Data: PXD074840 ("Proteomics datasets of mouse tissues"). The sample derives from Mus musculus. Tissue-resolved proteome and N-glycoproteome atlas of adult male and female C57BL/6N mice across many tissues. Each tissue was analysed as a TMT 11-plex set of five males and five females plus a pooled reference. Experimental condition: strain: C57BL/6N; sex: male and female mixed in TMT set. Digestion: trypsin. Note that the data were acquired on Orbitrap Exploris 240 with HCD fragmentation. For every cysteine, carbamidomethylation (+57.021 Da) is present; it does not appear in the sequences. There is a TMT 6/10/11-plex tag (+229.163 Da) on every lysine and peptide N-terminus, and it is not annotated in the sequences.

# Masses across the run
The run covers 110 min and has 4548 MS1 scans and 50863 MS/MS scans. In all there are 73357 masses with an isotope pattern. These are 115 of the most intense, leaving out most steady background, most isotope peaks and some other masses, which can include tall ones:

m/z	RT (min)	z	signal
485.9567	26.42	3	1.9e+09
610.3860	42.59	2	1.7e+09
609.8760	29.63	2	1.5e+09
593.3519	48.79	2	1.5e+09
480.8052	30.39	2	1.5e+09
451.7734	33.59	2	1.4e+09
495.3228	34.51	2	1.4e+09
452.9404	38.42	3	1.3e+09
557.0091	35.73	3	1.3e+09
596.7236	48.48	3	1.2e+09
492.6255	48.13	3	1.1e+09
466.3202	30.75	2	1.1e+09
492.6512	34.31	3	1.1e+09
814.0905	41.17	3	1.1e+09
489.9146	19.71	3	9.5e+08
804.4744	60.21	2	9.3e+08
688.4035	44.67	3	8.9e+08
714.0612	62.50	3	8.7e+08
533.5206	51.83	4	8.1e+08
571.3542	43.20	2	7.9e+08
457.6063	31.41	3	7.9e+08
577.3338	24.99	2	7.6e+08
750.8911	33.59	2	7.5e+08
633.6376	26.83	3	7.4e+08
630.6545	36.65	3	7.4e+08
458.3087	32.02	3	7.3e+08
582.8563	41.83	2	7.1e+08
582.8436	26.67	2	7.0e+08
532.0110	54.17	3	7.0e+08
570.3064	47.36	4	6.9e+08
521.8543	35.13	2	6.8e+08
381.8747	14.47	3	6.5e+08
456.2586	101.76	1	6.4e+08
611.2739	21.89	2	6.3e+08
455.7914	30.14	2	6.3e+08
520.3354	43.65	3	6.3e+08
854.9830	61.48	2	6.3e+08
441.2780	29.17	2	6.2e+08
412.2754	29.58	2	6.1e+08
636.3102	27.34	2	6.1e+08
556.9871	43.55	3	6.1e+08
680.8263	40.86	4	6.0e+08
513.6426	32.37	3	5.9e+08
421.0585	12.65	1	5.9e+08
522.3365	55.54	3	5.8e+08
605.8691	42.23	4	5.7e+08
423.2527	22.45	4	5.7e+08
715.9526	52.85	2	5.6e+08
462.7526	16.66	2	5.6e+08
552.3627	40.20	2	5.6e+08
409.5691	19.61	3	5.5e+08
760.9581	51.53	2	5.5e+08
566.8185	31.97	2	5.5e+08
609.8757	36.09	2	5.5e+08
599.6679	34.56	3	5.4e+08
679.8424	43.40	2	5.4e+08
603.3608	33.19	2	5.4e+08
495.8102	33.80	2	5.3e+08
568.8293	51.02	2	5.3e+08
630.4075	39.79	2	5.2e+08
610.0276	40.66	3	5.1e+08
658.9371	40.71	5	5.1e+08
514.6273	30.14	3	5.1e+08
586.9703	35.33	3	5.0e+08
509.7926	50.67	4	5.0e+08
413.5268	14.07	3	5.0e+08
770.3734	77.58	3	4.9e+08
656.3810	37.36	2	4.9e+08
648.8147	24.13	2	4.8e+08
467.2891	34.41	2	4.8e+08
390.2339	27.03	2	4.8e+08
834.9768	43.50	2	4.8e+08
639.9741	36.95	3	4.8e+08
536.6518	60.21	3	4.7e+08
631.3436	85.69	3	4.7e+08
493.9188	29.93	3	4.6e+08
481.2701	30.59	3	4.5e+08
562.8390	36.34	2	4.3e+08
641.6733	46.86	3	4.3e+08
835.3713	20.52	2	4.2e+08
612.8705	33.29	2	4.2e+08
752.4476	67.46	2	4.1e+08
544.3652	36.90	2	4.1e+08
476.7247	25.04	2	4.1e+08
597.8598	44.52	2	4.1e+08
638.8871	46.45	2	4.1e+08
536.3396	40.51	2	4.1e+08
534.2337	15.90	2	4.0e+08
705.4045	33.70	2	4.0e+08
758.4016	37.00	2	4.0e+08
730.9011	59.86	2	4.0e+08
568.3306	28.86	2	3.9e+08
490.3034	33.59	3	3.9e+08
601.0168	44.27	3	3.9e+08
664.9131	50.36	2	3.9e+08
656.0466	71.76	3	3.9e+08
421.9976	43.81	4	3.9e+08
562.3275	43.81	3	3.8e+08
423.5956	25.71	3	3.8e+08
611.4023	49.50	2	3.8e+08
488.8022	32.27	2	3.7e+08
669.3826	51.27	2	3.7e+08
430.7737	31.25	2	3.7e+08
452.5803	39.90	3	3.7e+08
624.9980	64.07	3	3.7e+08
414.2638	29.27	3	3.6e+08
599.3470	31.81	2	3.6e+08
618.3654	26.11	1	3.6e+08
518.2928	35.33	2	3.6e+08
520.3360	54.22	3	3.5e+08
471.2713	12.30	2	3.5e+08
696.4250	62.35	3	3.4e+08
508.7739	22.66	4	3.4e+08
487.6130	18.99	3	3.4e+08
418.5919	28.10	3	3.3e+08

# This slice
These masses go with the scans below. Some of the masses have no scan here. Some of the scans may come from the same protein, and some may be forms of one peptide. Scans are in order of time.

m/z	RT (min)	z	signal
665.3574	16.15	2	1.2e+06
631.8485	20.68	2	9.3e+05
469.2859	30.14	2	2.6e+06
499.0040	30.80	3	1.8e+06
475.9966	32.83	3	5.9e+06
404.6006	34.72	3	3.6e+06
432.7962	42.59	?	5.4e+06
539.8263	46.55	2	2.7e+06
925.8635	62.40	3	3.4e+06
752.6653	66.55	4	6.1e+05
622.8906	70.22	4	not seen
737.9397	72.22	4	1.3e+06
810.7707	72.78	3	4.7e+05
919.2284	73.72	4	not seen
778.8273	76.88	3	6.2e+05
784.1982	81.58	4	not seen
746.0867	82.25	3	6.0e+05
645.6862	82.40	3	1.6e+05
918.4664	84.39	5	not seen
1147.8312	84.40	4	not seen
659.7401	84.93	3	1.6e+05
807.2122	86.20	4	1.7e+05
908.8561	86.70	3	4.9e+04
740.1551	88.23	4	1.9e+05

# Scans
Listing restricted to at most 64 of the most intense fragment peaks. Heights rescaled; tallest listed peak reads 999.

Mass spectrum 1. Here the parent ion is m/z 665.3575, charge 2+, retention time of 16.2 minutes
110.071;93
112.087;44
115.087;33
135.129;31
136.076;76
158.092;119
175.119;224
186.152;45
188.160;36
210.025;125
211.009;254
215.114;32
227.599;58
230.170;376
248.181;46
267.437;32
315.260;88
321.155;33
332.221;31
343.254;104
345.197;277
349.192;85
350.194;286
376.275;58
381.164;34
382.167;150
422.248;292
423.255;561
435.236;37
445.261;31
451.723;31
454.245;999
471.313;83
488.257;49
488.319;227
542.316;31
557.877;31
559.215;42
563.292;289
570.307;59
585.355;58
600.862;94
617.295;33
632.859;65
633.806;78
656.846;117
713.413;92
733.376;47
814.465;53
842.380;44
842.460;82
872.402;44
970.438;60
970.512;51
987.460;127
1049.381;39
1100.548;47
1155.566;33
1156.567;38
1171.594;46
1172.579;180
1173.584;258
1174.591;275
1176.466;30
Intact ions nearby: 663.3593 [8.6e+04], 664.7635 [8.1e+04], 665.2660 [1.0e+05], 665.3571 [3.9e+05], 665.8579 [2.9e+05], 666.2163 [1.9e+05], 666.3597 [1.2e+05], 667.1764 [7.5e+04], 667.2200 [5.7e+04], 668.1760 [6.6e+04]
Possible peptides:
1. IQNQEQQGR	0.99
From: Titin (Ttn, A2ASS6)
Peak annotations: 175.12 -> y1, 488.26 -> y4, 617.30 -> y5, 987.46 -> y8, 343.25 -> b1, 471.31 -> b2, 585.36 -> b3, 713.41 -> b4, 842.46 -> b5, 970.51 -> b6, 158.09 -> y1-NH3, 215.11 -> y2-NH3, 842.38 -> y7-NH3, 970.44 -> y8-NH3, 315.26 -> a1, 814.47 -> a5, 656.85 -> prec-NH3^2, 112.09 -> Imm-R-NH3, 230.17 -> cleaved tag

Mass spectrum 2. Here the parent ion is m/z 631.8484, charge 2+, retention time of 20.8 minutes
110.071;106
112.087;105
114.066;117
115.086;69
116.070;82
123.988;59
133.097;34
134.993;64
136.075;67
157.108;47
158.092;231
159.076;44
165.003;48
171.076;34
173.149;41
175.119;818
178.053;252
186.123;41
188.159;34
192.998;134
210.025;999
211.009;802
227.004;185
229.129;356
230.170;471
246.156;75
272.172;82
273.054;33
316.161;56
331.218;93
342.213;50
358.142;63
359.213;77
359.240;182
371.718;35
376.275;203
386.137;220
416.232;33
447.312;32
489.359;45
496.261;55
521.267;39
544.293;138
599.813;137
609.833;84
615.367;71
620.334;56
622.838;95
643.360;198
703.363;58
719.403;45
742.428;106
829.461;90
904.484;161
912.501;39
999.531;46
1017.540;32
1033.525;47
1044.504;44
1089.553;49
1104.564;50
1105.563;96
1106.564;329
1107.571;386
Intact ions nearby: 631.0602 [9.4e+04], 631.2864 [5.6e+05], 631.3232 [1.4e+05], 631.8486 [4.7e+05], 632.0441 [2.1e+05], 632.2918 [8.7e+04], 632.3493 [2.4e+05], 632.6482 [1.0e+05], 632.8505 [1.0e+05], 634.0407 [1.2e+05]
Possible peptides:
1. EGQVVSTSAR	0.99
From: Titin (Ttn, A2ASS6)
Peak annotations: 175.12 -> y1, 246.16 -> y2, 521.27 -> y5, 620.33 -> y6, 719.40 -> y7, 904.48 -> y9, 359.21 -> b1, 416.23 -> b2, 544.29 -> b3, 643.36 -> b4, 742.43 -> b5, 829.46 -> b6, 1017.54 -> b8, 157.11 -> y1-H2O, 158.09 -> y1-NH3, 229.13 -> y2-NH3, 316.16 -> y3-NH3, 912.50 -> b7-H2O, 999.53 -> b8-H2O, 331.22 -> a1, 615.37 -> a4, 622.84 -> prec-H2O^2, 112.09 -> Imm-R-NH3, 230.17 -> cleaved tag

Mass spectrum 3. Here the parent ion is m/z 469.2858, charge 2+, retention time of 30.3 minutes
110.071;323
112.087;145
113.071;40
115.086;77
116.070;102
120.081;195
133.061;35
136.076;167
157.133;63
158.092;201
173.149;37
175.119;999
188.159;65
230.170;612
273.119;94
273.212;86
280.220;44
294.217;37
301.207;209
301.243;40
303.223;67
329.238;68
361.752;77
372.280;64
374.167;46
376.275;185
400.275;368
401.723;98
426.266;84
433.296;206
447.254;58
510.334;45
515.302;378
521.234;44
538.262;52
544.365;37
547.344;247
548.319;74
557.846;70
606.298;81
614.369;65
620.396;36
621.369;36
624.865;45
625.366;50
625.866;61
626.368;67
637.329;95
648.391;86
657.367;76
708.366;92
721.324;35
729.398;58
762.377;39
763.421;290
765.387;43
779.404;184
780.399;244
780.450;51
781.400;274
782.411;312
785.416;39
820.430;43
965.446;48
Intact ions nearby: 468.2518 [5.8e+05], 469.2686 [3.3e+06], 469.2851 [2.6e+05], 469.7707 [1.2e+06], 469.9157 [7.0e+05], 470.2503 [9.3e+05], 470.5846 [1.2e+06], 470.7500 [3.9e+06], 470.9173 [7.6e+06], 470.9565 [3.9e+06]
Possible peptides: unidentified

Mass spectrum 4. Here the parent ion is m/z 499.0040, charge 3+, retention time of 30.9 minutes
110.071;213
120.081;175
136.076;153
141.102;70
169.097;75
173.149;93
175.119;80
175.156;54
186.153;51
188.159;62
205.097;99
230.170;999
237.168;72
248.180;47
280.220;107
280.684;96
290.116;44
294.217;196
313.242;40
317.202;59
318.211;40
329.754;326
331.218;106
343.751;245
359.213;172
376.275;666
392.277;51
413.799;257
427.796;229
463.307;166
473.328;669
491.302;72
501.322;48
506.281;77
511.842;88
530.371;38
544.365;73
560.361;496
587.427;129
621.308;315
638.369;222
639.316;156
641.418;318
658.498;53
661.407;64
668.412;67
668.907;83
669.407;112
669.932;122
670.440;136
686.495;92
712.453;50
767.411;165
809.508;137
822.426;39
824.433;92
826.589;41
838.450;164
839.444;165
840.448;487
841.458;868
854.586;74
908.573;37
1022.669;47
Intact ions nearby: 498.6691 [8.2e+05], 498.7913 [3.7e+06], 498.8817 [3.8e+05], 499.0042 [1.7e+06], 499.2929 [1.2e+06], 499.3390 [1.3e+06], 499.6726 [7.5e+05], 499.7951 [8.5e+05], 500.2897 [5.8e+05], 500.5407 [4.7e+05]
Possible peptides:
1. KVPAPAPK	0.99
From: Titin (Ttn, A2ASS6)
Peak annotations: 376.28 -> y1, 473.33 -> y2, 237.17 -> y2^2, 544.37 -> y3, 641.42 -> y4, 712.45 -> y5, 809.51 -> y6, 908.57 -> y7, 587.43 -> b1, 294.22 -> b1^2, 686.50 -> b2, 343.75 -> b2^2, 392.28 -> b3^2, 854.59 -> b4, 427.80 -> b4^2, 1022.67 -> b6, 511.84 -> b6^2, 658.50 -> a2, 826.59 -> a4, 230.17 -> cleaved tag

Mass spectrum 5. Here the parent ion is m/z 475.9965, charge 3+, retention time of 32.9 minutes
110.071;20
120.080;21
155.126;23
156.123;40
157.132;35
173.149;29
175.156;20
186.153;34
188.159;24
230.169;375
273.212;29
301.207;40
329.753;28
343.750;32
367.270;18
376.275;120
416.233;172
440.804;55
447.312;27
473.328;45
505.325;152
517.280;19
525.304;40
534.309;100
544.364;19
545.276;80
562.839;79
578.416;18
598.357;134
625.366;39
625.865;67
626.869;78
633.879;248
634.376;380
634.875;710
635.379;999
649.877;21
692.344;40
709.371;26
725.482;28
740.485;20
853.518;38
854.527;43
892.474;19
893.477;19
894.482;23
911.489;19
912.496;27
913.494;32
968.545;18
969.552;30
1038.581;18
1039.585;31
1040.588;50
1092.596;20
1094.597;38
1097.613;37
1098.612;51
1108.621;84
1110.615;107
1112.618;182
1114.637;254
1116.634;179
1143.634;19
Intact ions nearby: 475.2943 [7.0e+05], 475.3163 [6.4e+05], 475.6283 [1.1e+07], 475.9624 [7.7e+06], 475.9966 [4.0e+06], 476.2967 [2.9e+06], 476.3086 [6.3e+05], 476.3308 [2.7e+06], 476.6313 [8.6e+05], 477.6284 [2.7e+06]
Possible peptides:
1. KVPVAPK	0.90
From: Titin (Ttn, A2ASS6)
Peak annotations: 376.28 -> y1, 473.33 -> y2, 544.36 -> y3, 740.49 -> y5, 343.75 -> b2^2, 230.17 -> cleaved tag

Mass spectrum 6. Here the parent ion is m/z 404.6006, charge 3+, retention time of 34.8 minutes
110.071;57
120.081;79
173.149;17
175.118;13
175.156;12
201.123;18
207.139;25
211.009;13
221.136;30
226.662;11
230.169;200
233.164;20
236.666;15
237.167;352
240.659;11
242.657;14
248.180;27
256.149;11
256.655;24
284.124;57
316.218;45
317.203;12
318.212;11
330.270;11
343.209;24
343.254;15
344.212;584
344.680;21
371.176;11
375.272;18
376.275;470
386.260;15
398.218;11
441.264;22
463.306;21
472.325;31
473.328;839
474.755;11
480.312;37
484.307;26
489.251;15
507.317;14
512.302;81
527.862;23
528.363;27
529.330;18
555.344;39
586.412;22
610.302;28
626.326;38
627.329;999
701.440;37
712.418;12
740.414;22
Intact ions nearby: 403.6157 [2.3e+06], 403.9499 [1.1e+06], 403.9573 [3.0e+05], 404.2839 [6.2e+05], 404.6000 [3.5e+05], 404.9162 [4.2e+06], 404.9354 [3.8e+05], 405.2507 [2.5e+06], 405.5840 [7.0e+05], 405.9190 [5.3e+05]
Possible peptides:
1. IHVAVSK	0.90
From: Titin (Ttn, A2ASS6)
Peak annotations: 376.28 -> y1, 463.31 -> y2, 343.25 -> b1, 480.31 -> b2, 240.66 -> b2^2, 110.07 -> Imm-H, 230.17 -> cleaved tag
Probable co-eluting peptide: NPADLPK (3+), giving 441.26 -> b2, 473.33 -> y2, 512.30 -> b3, 586.41 -> y3, 627.33 -> b4, 701.44 -> y4, 740.41 -> b5

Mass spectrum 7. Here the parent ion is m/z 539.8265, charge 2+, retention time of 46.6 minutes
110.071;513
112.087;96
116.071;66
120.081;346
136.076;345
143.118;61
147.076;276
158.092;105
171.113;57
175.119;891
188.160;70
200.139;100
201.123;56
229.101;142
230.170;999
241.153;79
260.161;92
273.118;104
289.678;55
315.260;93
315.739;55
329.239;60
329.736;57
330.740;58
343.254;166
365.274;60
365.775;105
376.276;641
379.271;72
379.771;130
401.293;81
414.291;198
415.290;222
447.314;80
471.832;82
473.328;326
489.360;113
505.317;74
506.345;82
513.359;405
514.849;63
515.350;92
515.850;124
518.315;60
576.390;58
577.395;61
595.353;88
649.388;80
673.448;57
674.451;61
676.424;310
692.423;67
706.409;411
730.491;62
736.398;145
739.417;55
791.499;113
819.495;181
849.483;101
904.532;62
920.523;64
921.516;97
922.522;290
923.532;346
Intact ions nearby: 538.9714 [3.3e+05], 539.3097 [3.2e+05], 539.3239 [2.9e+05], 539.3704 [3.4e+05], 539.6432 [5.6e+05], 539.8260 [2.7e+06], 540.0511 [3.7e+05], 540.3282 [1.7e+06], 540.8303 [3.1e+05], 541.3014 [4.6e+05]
Possible peptides:
1. LAVYIDR	0.99
From: Prelamin-A/C (Lmna, P48678)
Peak annotations: 175.12 -> y1, 736.40 -> y6, 343.25 -> b1, 414.29 -> b2, 513.36 -> b3, 676.42 -> b4, 904.53 -> b6, 158.09 -> y1-NH3, 273.12 -> y2-NH3, 315.26 -> a1, 112.09 -> Imm-R-NH3, 136.08 -> Imm-Y, 230.17 -> cleaved tag

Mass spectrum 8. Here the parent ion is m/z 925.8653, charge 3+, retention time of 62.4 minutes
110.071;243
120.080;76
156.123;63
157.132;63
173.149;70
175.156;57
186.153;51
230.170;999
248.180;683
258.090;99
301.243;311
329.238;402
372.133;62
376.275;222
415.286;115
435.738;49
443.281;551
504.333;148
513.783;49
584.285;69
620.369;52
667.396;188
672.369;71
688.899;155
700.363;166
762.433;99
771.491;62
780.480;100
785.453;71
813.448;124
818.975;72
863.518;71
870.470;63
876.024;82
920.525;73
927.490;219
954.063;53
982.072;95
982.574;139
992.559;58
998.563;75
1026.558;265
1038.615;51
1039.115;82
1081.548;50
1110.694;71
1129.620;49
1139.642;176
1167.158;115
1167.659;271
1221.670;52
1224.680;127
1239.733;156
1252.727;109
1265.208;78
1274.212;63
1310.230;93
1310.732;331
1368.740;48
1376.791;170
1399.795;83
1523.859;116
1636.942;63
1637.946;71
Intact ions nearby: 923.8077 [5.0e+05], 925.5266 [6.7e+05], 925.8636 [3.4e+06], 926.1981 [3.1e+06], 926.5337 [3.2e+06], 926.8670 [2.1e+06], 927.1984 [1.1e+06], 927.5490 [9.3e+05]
Possible peptides:
1. TAKNSSVTEFILAGLTNQPGLR	0.60
From: Olfactory receptor (Or8b12b, Q8VG17), if the peptide is right
Peak annotations: 1026.56 -> y10, 513.78 -> y10^2, 1139.64 -> y11, 1252.73 -> y12, 1399.80 -> y13, 1376.79 -> b9, 688.90 -> b9^2, 1523.86 -> b10, 762.43 -> b10^2, 1636.94 -> b11, 818.98 -> b11^2, 1167.66 -> b18^2, 120.08 -> Imm-F, 230.17 -> cleaved tag, 1637.95 -> b11 M+1

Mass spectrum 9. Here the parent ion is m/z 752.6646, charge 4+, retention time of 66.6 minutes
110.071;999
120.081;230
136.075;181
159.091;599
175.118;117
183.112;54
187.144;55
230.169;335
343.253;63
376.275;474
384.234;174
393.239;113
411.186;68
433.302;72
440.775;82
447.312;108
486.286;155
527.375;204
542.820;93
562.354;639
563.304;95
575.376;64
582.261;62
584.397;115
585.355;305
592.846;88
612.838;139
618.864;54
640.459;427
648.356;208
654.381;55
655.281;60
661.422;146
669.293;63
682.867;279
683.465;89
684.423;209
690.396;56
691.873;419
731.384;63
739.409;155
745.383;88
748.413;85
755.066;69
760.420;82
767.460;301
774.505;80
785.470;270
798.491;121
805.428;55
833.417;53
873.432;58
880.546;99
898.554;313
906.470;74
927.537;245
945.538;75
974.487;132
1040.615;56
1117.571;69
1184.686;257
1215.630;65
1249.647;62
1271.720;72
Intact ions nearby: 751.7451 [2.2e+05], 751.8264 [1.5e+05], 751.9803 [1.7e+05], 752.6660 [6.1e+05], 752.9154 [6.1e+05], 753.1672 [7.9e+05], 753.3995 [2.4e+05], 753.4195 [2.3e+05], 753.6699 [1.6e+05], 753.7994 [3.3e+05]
Possible peptides:
1. AGQVVTIWASGAGATHSPPTDLVWK	0.90
From: Prelamin-A/C (Lmna, P48678)
Peak annotations: 376.28 -> y1, 562.35 -> y2, 661.42 -> y3, 774.51 -> y4, 1184.69 -> y8, 592.85 -> y8^2, 1271.72 -> y9, 486.29 -> b3, 585.36 -> b4, 684.42 -> b5, 785.47 -> b6, 898.55 -> b7, 1117.57 -> b21^2, 767.46 -> b6-H2O, 880.55 -> b7-H2O, 748.41 -> prec-NH3^4, 411.19 -> internal-PPTD, 110.07 -> Imm-H, 159.09 -> Imm-W, 230.17 -> cleaved tag

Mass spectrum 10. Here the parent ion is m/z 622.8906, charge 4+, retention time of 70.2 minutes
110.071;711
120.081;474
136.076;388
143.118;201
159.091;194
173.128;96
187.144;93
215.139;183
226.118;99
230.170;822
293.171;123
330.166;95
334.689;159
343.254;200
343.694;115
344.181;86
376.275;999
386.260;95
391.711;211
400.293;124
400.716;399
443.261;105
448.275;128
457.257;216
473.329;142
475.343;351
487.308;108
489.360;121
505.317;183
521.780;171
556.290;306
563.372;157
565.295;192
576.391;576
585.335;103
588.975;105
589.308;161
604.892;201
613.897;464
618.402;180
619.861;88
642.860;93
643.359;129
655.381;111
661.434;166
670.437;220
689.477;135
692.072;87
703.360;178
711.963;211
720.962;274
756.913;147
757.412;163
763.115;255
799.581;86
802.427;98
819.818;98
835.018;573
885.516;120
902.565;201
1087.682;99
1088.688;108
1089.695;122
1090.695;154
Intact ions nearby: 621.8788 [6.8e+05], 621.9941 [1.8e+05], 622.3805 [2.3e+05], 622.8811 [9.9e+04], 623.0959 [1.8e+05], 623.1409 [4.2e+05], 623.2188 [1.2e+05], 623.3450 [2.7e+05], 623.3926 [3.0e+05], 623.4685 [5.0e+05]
Possible peptides:
1. VKIPAGTTLTLDMLTVK	0.99
From: N-acetylneuraminate-9-phosphate synthase (Nans, Q99J77)
Peak annotations: 376.28 -> y1, 475.34 -> y2, 576.39 -> y3, 689.48 -> y4, 799.58 -> b3, 400.29 -> b3^2, 563.37 -> b7^2, 613.90 -> b8^2, 670.44 -> b9^2, 720.96 -> b10^2, 835.02 -> b12^2, 604.89 -> b8-H2O^2, 661.43 -> b9-H2O^2, 711.96 -> b10-H2O^2, 226.12 -> internal-PAG, 330.17 -> internal-TLD, 230.17 -> cleaved tag

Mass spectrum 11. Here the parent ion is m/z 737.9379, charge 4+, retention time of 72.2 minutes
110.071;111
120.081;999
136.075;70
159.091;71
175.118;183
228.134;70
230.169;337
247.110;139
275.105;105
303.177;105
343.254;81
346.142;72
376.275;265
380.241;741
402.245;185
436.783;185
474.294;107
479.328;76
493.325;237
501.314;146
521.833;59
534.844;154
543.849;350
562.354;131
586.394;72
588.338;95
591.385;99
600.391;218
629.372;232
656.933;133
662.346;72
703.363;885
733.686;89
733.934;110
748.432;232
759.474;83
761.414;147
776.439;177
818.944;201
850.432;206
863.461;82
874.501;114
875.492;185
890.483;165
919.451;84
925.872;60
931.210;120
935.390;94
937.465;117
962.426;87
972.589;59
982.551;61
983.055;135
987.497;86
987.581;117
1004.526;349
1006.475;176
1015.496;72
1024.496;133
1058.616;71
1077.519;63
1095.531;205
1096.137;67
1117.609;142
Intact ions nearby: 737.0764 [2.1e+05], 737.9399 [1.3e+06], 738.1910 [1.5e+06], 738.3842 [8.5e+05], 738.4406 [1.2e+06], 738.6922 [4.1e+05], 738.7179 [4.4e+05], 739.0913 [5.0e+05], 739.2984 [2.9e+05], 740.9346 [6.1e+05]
Possible peptides:
1. KGDILTLLNSTNKDWWK	0.99
From: Spectrin alpha chain, non-erythrocytic 1 (Sptan1, P16546)
Peak annotations: 376.28 -> y1, 562.35 -> y2, 748.43 -> y3, 863.46 -> y4, 818.94 -> y9^2, 875.49 -> y10^2, 982.55 -> y12^2, 759.47 -> b3, 380.24 -> b3^2, 436.78 -> b4^2, 493.33 -> b5^2, 543.85 -> b6^2, 600.39 -> b7^2, 656.93 -> b8^2, 534.84 -> b6-H2O^2, 591.39 -> b7-H2O^2, 733.69 -> prec-NH3^4, 159.09 -> Imm-W, 230.17 -> cleaved tag, 733.93 -> prec-NH3^4 M+1, 983.06 -> y12^2 M+1

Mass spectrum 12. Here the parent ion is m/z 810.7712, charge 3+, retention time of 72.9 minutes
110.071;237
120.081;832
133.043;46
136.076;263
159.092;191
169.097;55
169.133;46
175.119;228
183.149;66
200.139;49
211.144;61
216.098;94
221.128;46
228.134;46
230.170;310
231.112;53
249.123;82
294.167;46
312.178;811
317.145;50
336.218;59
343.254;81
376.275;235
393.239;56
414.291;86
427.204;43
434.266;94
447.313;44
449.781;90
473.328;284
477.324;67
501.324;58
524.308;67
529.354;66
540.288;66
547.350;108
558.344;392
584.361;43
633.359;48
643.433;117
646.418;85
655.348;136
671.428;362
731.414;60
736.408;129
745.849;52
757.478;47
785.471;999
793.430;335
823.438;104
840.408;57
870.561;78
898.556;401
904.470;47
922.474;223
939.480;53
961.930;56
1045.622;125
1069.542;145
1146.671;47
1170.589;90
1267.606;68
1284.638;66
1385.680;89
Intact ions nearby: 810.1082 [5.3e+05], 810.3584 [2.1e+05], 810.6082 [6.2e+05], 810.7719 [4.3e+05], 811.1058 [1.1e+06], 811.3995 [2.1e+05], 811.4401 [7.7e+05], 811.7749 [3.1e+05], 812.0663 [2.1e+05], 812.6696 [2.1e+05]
Possible peptides:
1. LASGINLFTNTFEGPVLDHR	0.99
From: Complement component C8 beta chain (C8b, Q8BH35)
Peak annotations: 175.12 -> y1, 312.18 -> y2, 427.20 -> y3, 540.29 -> y4, 736.41 -> y6, 793.43 -> y7, 922.47 -> y8, 1069.54 -> y9, 1170.59 -> y10, 1284.64 -> y11, 1385.68 -> y12, 343.25 -> b1, 414.29 -> b2, 501.32 -> b3, 558.34 -> b4, 671.43 -> b5, 785.47 -> b6, 898.56 -> b7, 1045.62 -> b8, 1146.67 -> b9, 294.17 -> y2-H2O, 904.47 -> y8-H2O, 1267.61 -> y11-NH3, 473.33 -> a3, 643.43 -> a5, 757.48 -> a6, 870.56 -> a7, 200.14 -> internal-IN-CO, 216.10 -> internal-TN, 221.13 -> internal-FT-CO, 228.13 -> internal-IN, 231.11 -> internal-FT-H2O, 249.12 -> internal-FT, 317.15 -> internal-TNT, 110.07 -> Imm-H, 120.08 -> Imm-F, 230.17 -> cleaved tag

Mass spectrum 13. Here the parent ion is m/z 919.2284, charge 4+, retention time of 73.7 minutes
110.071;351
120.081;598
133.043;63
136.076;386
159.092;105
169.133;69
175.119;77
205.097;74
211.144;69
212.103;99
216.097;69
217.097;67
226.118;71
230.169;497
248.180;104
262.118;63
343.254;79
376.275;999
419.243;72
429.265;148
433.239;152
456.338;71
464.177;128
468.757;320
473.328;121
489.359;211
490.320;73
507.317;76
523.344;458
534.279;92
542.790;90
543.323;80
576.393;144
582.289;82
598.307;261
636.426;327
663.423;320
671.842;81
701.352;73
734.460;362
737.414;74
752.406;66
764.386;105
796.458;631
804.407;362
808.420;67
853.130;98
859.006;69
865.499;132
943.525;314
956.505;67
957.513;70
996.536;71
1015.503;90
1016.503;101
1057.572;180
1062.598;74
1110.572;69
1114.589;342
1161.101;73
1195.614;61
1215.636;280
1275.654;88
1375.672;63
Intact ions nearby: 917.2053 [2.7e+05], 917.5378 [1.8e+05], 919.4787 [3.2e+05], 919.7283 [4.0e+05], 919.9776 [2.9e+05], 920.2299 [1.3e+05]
Possible peptides:
1. QLHEQAMQFGQLLTHLDTTQQMMASSLK	0.98
From: Dynactin subunit 2 (Dctn2, Q99KJ8)
Peak annotations: 376.28 -> y1, 489.36 -> y2, 576.39 -> y3, 663.42 -> y4, 734.46 -> y5, 865.50 -> y6, 996.54 -> y7, 737.41 -> b4, 433.24 -> b5^2, 468.76 -> b6^2, 534.28 -> b7^2, 1195.61 -> b8, 598.31 -> b8^2, 671.84 -> b9^2, 764.39 -> b11^2, 1110.57 -> b17^2, 1161.10 -> b18^2, 1275.65 -> b20^2, 205.10 -> internal-FG, 110.07 -> Imm-H, 120.08 -> Imm-F, 230.17 -> cleaved tag

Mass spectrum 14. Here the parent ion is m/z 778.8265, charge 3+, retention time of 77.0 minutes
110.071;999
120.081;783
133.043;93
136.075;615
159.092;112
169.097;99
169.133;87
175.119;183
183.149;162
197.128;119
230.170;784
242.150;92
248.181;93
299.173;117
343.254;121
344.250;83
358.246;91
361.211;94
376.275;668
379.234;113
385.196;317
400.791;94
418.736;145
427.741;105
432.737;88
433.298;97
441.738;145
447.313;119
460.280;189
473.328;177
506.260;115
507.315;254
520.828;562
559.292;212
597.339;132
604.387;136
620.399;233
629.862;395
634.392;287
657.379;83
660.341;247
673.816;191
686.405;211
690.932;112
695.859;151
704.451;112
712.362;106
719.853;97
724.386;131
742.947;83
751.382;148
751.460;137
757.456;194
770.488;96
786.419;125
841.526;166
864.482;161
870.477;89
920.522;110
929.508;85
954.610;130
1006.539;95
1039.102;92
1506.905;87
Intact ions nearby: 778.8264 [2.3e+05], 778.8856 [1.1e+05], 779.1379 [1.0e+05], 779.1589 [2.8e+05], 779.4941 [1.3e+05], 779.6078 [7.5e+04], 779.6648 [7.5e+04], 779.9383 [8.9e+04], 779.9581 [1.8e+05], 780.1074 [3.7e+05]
Possible peptides:
1. KQLPDVQLLAQQLLLR	0.90
From: Prostaglandin G/H synthase 1 (Ptgs1, P22437)
Peak annotations: 175.12 -> y1, 770.49 -> y6, 841.53 -> y7, 954.61 -> y8, 1506.91 -> y13, 358.25 -> b2^2, 520.83 -> b5^2, 634.39 -> b7^2, 690.93 -> b8^2, 230.17 -> cleaved tag

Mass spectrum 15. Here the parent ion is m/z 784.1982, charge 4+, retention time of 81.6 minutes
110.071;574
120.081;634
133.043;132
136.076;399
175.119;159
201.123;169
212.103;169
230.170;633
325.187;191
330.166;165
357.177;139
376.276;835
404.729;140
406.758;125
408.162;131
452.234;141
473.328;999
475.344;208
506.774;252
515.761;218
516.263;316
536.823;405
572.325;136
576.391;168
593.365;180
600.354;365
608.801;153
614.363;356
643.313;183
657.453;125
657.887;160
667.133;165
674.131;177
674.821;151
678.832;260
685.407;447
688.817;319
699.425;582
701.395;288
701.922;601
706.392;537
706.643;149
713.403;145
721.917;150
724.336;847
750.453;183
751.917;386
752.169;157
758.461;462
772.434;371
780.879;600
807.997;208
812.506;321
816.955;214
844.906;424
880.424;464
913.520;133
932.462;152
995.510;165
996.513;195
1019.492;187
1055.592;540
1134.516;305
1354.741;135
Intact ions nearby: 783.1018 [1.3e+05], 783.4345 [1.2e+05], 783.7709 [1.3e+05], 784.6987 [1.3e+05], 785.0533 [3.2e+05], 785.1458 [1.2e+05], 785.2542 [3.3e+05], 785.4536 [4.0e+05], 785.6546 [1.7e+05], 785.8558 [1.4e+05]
Possible peptides:
1. IKAEPLYELVTATDFAYSSTVK	0.90
From: Complement component C8 beta chain (C8b, Q8BH35)
Peak annotations: 376.28 -> y1, 475.34 -> y2, 576.39 -> y3, 750.45 -> y5, 913.52 -> y6, 701.92 -> b8^2, 758.46 -> b9^2, 808.00 -> b10^2, 120.08 -> Imm-F, 136.08 -> Imm-Y, 230.17 -> cleaved tag

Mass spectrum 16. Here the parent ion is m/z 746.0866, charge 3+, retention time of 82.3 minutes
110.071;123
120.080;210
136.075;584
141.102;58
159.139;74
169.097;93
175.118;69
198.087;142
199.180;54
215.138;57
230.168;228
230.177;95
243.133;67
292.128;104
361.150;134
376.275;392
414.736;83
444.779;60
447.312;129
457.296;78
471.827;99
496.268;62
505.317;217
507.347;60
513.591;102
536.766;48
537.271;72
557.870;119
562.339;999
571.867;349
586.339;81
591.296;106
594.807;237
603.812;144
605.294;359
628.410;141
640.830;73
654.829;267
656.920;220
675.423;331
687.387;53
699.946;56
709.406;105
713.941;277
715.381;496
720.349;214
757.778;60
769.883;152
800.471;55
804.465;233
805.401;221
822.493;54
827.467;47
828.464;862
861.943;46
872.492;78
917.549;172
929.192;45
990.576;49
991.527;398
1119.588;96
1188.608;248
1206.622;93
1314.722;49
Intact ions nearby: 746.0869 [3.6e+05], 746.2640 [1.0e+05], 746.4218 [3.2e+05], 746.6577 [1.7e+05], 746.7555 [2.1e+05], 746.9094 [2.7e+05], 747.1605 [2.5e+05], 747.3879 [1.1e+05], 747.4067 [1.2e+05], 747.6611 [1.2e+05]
Possible peptides:
1. QVEELYQSLLELGEK	0.99
From: Spectrin alpha chain, non-erythrocytic 1 (Sptan1, P16546)
Peak annotations: 376.28 -> y1, 505.32 -> y2, 562.34 -> y3, 675.42 -> y4, 804.47 -> y5, 917.55 -> y6, 457.30 -> b2, 586.34 -> b3, 715.38 -> b4, 828.46 -> b5, 991.53 -> b6, 1119.59 -> b7, 1206.62 -> b8, 1188.61 -> b8-H2O, 687.39 -> a4, 800.47 -> a5, 215.14 -> internal-EL-CO, 243.13 -> internal-EL, 292.13 -> internal-YQ, 136.08 -> Imm-Y, 230.17 -> cleaved tag

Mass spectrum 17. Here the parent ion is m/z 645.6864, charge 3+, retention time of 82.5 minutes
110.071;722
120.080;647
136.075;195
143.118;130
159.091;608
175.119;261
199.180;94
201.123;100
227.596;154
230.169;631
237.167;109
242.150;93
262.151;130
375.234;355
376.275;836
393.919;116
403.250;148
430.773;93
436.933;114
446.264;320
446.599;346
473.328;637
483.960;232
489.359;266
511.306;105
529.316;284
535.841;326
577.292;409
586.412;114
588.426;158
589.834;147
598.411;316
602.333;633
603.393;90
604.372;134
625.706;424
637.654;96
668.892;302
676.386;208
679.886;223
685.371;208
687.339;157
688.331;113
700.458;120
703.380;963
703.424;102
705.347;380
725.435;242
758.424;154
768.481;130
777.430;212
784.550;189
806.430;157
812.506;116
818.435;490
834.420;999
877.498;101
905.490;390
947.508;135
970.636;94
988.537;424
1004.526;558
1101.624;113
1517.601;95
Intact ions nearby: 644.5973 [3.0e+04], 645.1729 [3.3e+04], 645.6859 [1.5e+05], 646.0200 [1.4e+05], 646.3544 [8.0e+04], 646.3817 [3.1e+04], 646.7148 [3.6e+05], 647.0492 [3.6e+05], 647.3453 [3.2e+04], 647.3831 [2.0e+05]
Possible peptides:
1. GSLDTMLGLLQSDLSR	0.99
From: Transforming growth factor beta-1-induced transcript 1 protein (Tgfb1i1, Q62219)
Peak annotations: 175.12 -> y1, 262.15 -> y2, 375.23 -> y3, 577.29 -> y5, 705.35 -> y6, 818.44 -> y7, 988.54 -> y9, 1101.62 -> y10, 602.33 -> b4, 703.38 -> b5, 834.42 -> b6, 947.51 -> b7, 1004.53 -> b8, 687.34 -> y6-H2O, 688.33 -> y6-NH3, 685.37 -> b5-H2O, 806.43 -> a6, 230.17 -> cleaved tag

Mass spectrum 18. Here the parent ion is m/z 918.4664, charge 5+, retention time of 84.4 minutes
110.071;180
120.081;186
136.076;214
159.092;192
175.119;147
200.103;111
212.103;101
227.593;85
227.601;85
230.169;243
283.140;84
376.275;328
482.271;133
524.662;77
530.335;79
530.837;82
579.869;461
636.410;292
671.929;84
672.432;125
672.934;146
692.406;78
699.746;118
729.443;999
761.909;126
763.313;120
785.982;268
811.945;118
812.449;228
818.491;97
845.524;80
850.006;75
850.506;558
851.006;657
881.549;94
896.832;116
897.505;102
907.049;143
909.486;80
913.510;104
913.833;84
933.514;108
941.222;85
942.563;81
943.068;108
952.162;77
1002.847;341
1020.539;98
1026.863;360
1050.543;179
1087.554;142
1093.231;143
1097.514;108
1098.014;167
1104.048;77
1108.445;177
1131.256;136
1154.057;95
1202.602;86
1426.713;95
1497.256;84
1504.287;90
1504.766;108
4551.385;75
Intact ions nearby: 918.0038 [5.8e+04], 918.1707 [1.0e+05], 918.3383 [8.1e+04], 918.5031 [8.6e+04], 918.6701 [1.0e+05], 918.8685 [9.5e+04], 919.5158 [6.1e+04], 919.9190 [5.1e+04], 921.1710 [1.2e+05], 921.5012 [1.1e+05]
Possible peptides:
1. ECEDVMDWINDKEAIVTSEELGQDLEHVEVLQK	0.90
From: Spectrin alpha chain, non-erythrocytic 1 (Sptan1, P16546)
Peak annotations: 376.28 -> y1, 845.52 -> y5, 812.45 -> y12^2, 933.51 -> y14^2, 763.31 -> b4, 1108.45 -> b7, 1097.51 -> b14^2, 1154.06 -> b15^2, 110.07 -> Imm-H, 159.09 -> Imm-W, 230.17 -> cleaved tag, 1098.01 -> b14^2 M+1

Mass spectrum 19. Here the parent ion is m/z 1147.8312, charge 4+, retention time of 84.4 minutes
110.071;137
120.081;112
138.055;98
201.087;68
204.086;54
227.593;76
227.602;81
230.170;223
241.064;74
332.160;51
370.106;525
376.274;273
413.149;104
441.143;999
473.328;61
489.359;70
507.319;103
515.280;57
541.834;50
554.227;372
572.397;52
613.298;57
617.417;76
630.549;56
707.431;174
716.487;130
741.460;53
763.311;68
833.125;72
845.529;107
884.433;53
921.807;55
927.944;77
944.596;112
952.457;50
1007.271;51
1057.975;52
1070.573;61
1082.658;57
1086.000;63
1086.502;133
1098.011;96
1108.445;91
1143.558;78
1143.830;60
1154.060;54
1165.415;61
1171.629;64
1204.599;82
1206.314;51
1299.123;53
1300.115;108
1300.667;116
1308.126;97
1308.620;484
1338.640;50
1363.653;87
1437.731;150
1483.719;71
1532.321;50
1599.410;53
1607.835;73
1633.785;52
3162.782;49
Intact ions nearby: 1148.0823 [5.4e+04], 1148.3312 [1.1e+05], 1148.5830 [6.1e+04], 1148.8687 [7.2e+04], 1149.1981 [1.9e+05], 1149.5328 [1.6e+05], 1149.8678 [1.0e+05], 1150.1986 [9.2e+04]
Same neutral mass as scan 18, at another charge and at about the same time. The peaks in common include scan 18's b4, b7, b15^2, y1 and y5.
Possible peptides:
1. ECEDVMDWINDKEAIVTSEELGQDLEHVEVLQK	0.90
From: Spectrin alpha chain, non-erythrocytic 1 (Sptan1, P16546)
Peak annotations: 376.27 -> y1, 617.42 -> y3, 716.49 -> y4, 845.53 -> y5, 944.60 -> y6, 763.31 -> b4, 1108.45 -> b7, 1154.06 -> b15^2, 110.07 -> Imm-H, 230.17 -> cleaved tag

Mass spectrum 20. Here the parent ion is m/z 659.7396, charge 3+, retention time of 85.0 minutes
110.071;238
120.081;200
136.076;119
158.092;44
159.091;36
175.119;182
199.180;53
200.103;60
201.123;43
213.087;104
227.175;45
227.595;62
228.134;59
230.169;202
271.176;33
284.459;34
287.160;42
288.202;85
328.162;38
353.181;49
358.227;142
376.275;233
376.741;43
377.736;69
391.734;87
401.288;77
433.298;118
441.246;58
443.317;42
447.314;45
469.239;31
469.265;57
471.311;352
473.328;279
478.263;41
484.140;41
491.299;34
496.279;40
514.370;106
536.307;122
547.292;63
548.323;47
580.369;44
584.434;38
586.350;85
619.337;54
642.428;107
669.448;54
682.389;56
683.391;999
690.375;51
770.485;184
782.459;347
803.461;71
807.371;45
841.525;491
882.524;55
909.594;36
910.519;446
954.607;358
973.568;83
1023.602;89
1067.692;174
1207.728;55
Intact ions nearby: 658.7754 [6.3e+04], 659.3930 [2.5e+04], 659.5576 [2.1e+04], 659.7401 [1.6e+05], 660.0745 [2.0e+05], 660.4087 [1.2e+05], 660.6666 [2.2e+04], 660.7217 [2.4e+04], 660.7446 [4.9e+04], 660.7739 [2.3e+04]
Compared with scan 14, the neutral mass is about 357.26 Da lighter. Shared peaks include that scan's y1, y6, y7 and y8.
Possible peptides:
1. QLPDVQLLAQQLLLR	0.99
From: Prostaglandin G/H synthase 1 (Ptgs1, P22437)
Peak annotations: 175.12 -> y1, 288.20 -> y2, 401.29 -> y3, 514.37 -> y4, 642.43 -> y5, 770.49 -> y6, 841.53 -> y7, 954.61 -> y8, 1067.69 -> y9, 358.23 -> b1, 471.31 -> b2, 683.39 -> b4, 782.46 -> b5, 910.52 -> b6, 1023.60 -> b7, 1207.73 -> b9, 158.09 -> y1-NH3, 271.18 -> y2-NH3, 443.32 -> a2, 882.52 -> a6, 199.18 -> internal-LL-CO, 200.10 -> internal-AQ, 213.09 -> internal-PD, 227.18 -> internal-LL, 228.13 -> internal-VQ, 328.16 -> internal-AQQ, 441.25 -> internal-LAQQ, 230.17 -> cleaved tag

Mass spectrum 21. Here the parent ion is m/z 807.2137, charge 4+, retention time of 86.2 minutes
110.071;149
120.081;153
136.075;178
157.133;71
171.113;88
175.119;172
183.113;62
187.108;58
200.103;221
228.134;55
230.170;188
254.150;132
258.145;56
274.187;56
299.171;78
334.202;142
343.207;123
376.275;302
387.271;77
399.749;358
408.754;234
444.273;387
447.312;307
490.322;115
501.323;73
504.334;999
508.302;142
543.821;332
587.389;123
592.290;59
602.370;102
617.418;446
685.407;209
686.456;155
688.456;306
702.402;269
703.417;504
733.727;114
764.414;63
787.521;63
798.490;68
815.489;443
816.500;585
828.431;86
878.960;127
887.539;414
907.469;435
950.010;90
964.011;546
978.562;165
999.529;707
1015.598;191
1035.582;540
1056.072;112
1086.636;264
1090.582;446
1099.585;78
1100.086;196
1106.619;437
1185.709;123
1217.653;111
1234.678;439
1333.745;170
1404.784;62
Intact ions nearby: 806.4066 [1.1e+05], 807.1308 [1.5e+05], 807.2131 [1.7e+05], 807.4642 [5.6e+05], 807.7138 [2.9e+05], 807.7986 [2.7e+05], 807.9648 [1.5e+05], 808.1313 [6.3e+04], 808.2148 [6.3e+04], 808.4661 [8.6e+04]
Possible peptides:
1. LFPDIPIGYSGHETGIAISVAAVALGAK	0.99
From: N-acetylneuraminate-9-phosphate synthase (Nans, Q99J77)
Peak annotations: 376.28 -> y1, 447.31 -> y2, 504.33 -> y3, 617.42 -> y4, 688.46 -> y5, 787.52 -> y6, 490.32 -> b2, 702.40 -> b4, 815.49 -> b5, 828.43 -> b13^2, 878.96 -> b14^2, 907.47 -> b15^2, 964.01 -> b16^2, 999.53 -> b17^2, 1056.07 -> b18^2, 1099.59 -> b19^2, 1090.58 -> b19-H2O^2, 171.11 -> internal-IG, 187.11 -> internal-SV, 258.15 -> internal-SVA, 110.07 -> Imm-H, 120.08 -> Imm-F, 136.08 -> Imm-Y, 230.17 -> cleaved tag, 1100.09 -> b19^2 M+1
Probable co-eluting peptide: TGLTTLAQAVQAGYEVTVLVR (3+), giving 175.12 -> y1, 274.19 -> y2, 387.27 -> y3, 501.32 -> b3, 587.39 -> y5, 602.37 -> b4, 686.46 -> y6, 703.42 -> b5, 816.50 -> b6, 887.54 -> b7, 978.56 -> y8, 1015.60 -> b8, 1035.58 -> y9, 1086.64 -> b9, 1106.62 -> y10, 1185.71 -> b10, 1234.68 -> y11, 1333.75 -> y12, 1404.78 -> y13

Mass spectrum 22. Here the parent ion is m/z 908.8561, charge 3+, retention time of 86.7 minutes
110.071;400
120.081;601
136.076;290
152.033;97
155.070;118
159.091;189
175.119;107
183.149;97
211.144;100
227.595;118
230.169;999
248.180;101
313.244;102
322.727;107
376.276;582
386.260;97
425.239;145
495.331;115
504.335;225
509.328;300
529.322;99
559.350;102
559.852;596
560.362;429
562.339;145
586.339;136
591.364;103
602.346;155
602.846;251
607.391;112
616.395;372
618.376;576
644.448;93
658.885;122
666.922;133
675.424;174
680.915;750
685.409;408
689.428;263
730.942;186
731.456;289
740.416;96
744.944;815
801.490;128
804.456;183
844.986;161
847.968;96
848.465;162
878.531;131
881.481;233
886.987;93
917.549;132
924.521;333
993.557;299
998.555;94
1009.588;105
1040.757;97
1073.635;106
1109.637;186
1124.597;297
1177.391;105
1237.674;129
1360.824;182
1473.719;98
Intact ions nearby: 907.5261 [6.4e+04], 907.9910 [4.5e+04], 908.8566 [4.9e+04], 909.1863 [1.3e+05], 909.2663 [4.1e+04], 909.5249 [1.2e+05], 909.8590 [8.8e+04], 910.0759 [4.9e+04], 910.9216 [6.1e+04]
Against scan 16, this peptide measures about 488.31 Da heavier. The peaks in common include scan 16's y1, y3, y4 and y6.
Possible peptides:
1. MKQVEELYQSLLELGEK	0.99
From: Spectrin alpha chain, non-erythrocytic 1 (Sptan1, P16546)
Peak annotations: 376.28 -> y1, 562.34 -> y3, 675.42 -> y4, 917.55 -> y6, 602.35 -> b6^2, 658.89 -> b7^2, 740.42 -> b8^2, 847.97 -> b10^2, 881.48 -> y13-H2O^2, 136.08 -> Imm-Y, 230.17 -> cleaved tag, 848.47 -> b10^2 M+1

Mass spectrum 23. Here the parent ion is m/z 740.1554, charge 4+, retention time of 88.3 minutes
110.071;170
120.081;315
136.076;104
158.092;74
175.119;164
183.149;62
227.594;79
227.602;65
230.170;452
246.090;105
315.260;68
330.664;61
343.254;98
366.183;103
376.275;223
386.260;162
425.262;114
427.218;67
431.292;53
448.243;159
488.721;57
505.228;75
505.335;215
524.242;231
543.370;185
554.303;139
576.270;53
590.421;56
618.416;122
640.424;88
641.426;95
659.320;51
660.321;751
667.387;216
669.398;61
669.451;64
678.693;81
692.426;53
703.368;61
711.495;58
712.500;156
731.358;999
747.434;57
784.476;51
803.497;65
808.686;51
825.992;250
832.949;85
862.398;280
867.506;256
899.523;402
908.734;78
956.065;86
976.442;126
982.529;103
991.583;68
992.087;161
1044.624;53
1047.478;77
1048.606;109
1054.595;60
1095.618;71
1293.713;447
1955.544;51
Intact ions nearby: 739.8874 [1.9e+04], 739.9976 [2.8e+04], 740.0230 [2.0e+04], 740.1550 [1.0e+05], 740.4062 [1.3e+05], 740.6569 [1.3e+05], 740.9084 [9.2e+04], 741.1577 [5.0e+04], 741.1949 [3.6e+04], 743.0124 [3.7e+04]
Possible peptides:
1. MSPDAMNALFKPTIDSIIEHLR	0.99
From: Heat shock 70 kDa protein 12A (Hspa12a, Q8K0U4)
Peak annotations: 175.12 -> y1, 425.26 -> y3, 554.30 -> y4, 667.39 -> y5, 867.51 -> y7, 982.53 -> y8, 1095.62 -> y9, 1293.71 -> y11, 825.99 -> y12^2, 899.52 -> y13^2, 956.07 -> y14^2, 991.58 -> y15^2, 1048.61 -> y16^2, 448.24 -> b2, 660.32 -> b4, 731.36 -> b5, 862.40 -> b6, 976.44 -> b7, 1047.48 -> b8, 832.95 -> b11^2, 158.09 -> y1-NH3, 703.37 -> a5, 246.09 -> internal-MN, 427.22 -> internal-PTID, 505.34 -> internal-FK, 618.42 -> internal-LFK, 669.45 -> internal-KPTI, 110.07 -> Imm-H, 120.08 -> Imm-F, 230.17 -> cleaved tag

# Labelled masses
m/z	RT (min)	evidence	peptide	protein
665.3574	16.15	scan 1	IQNQEQQGR	Ttn
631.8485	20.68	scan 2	EGQVVSTSAR	Ttn
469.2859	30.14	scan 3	unassigned	-
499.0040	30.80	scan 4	KVPAPAPK	Ttn
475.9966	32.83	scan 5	KVPVAPK	Ttn
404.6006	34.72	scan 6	IHVAVSK	Ttn
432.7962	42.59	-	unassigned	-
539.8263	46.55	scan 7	LAVYIDR	Lmna
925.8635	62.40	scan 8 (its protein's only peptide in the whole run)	TAKNSSVTEFILAGLTNQPGLR (uncertain)	Or8b12b, if the peptide is right (rests on one peptide)
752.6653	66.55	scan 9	AGQVVTIWASGAGATHSPPTDLVWK	Lmna
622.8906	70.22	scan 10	VKIPAGTTLTLDMLTVK	Nans
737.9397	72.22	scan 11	KGDILTLLNSTNKDWWK	Sptan1
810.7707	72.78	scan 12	LASGINLFTNTFEGPVLDHR	C8b
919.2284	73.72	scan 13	QLHEQAMQFGQLLTHLDTTQQMMASSLK	Dctn2
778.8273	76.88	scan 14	KQLPDVQLLAQQLLLR	Ptgs1
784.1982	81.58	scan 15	IKAEPLYELVTATDFAYSSTVK	C8b
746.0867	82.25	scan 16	QVEELYQSLLELGEK	Sptan1
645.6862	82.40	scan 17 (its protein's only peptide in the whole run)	GSLDTMLGLLQSDLSR	Tgfb1i1 (rests on one peptide)
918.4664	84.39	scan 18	ECEDVMDWINDKEAIVTSEELGQDLEHVEVLQK	Sptan1
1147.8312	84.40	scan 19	ECEDVMDWINDKEAIVTSEELGQDLEHVEVLQK	Sptan1
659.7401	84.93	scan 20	QLPDVQLLAQQLLLR	Ptgs1
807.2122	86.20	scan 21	LFPDIPIGYSGHETGIAISVAAVALGAK	Nans
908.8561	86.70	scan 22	MKQVEELYQSLLELGEK	Sptan1
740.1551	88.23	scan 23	MSPDAMNALFKPTIDSIIEHLR	Hspa12a

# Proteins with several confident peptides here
- Scans 1, 2, 4, 5 and 6: 5 peptides of Titin (Ttn, A2ASS6). These scans cover residues 10160-10166, 10467-10474, 11799-11805, 34386-34395 and 35158-35166 of its 35213 residues.
- Scans 7 and 9: 2 peptides of Prelamin-A/C (Lmna, P48678). These scans cover residues 42-48 and 491-515 of its 665 residues.
- Scans 10 and 21: 2 peptides of N-acetylneuraminate-9-phosphate synthase (Nans, Q99J77). These scans cover residues 206-233 and 299-315 of its 359 residues.
- Scans 11, 16, 18, 19 and 22: 4 peptides of Spectrin alpha chain, non-erythrocytic 1 (Sptan1, P16546). These scans cover residues 157-189, 990-1006 and 1066-1082 of its 2472 residues.
- Scans 12 and 15: 2 peptides of Complement component C8 beta chain (C8b, Q8BH35). These scans cover residues 174-193 and 464-485 of its 589 residues.
- Scans 14 and 20: 2 peptides of Prostaglandin G/H synthase 1 (Ptgs1, P22437). These scans cover residues 171-186 of its 602 residues.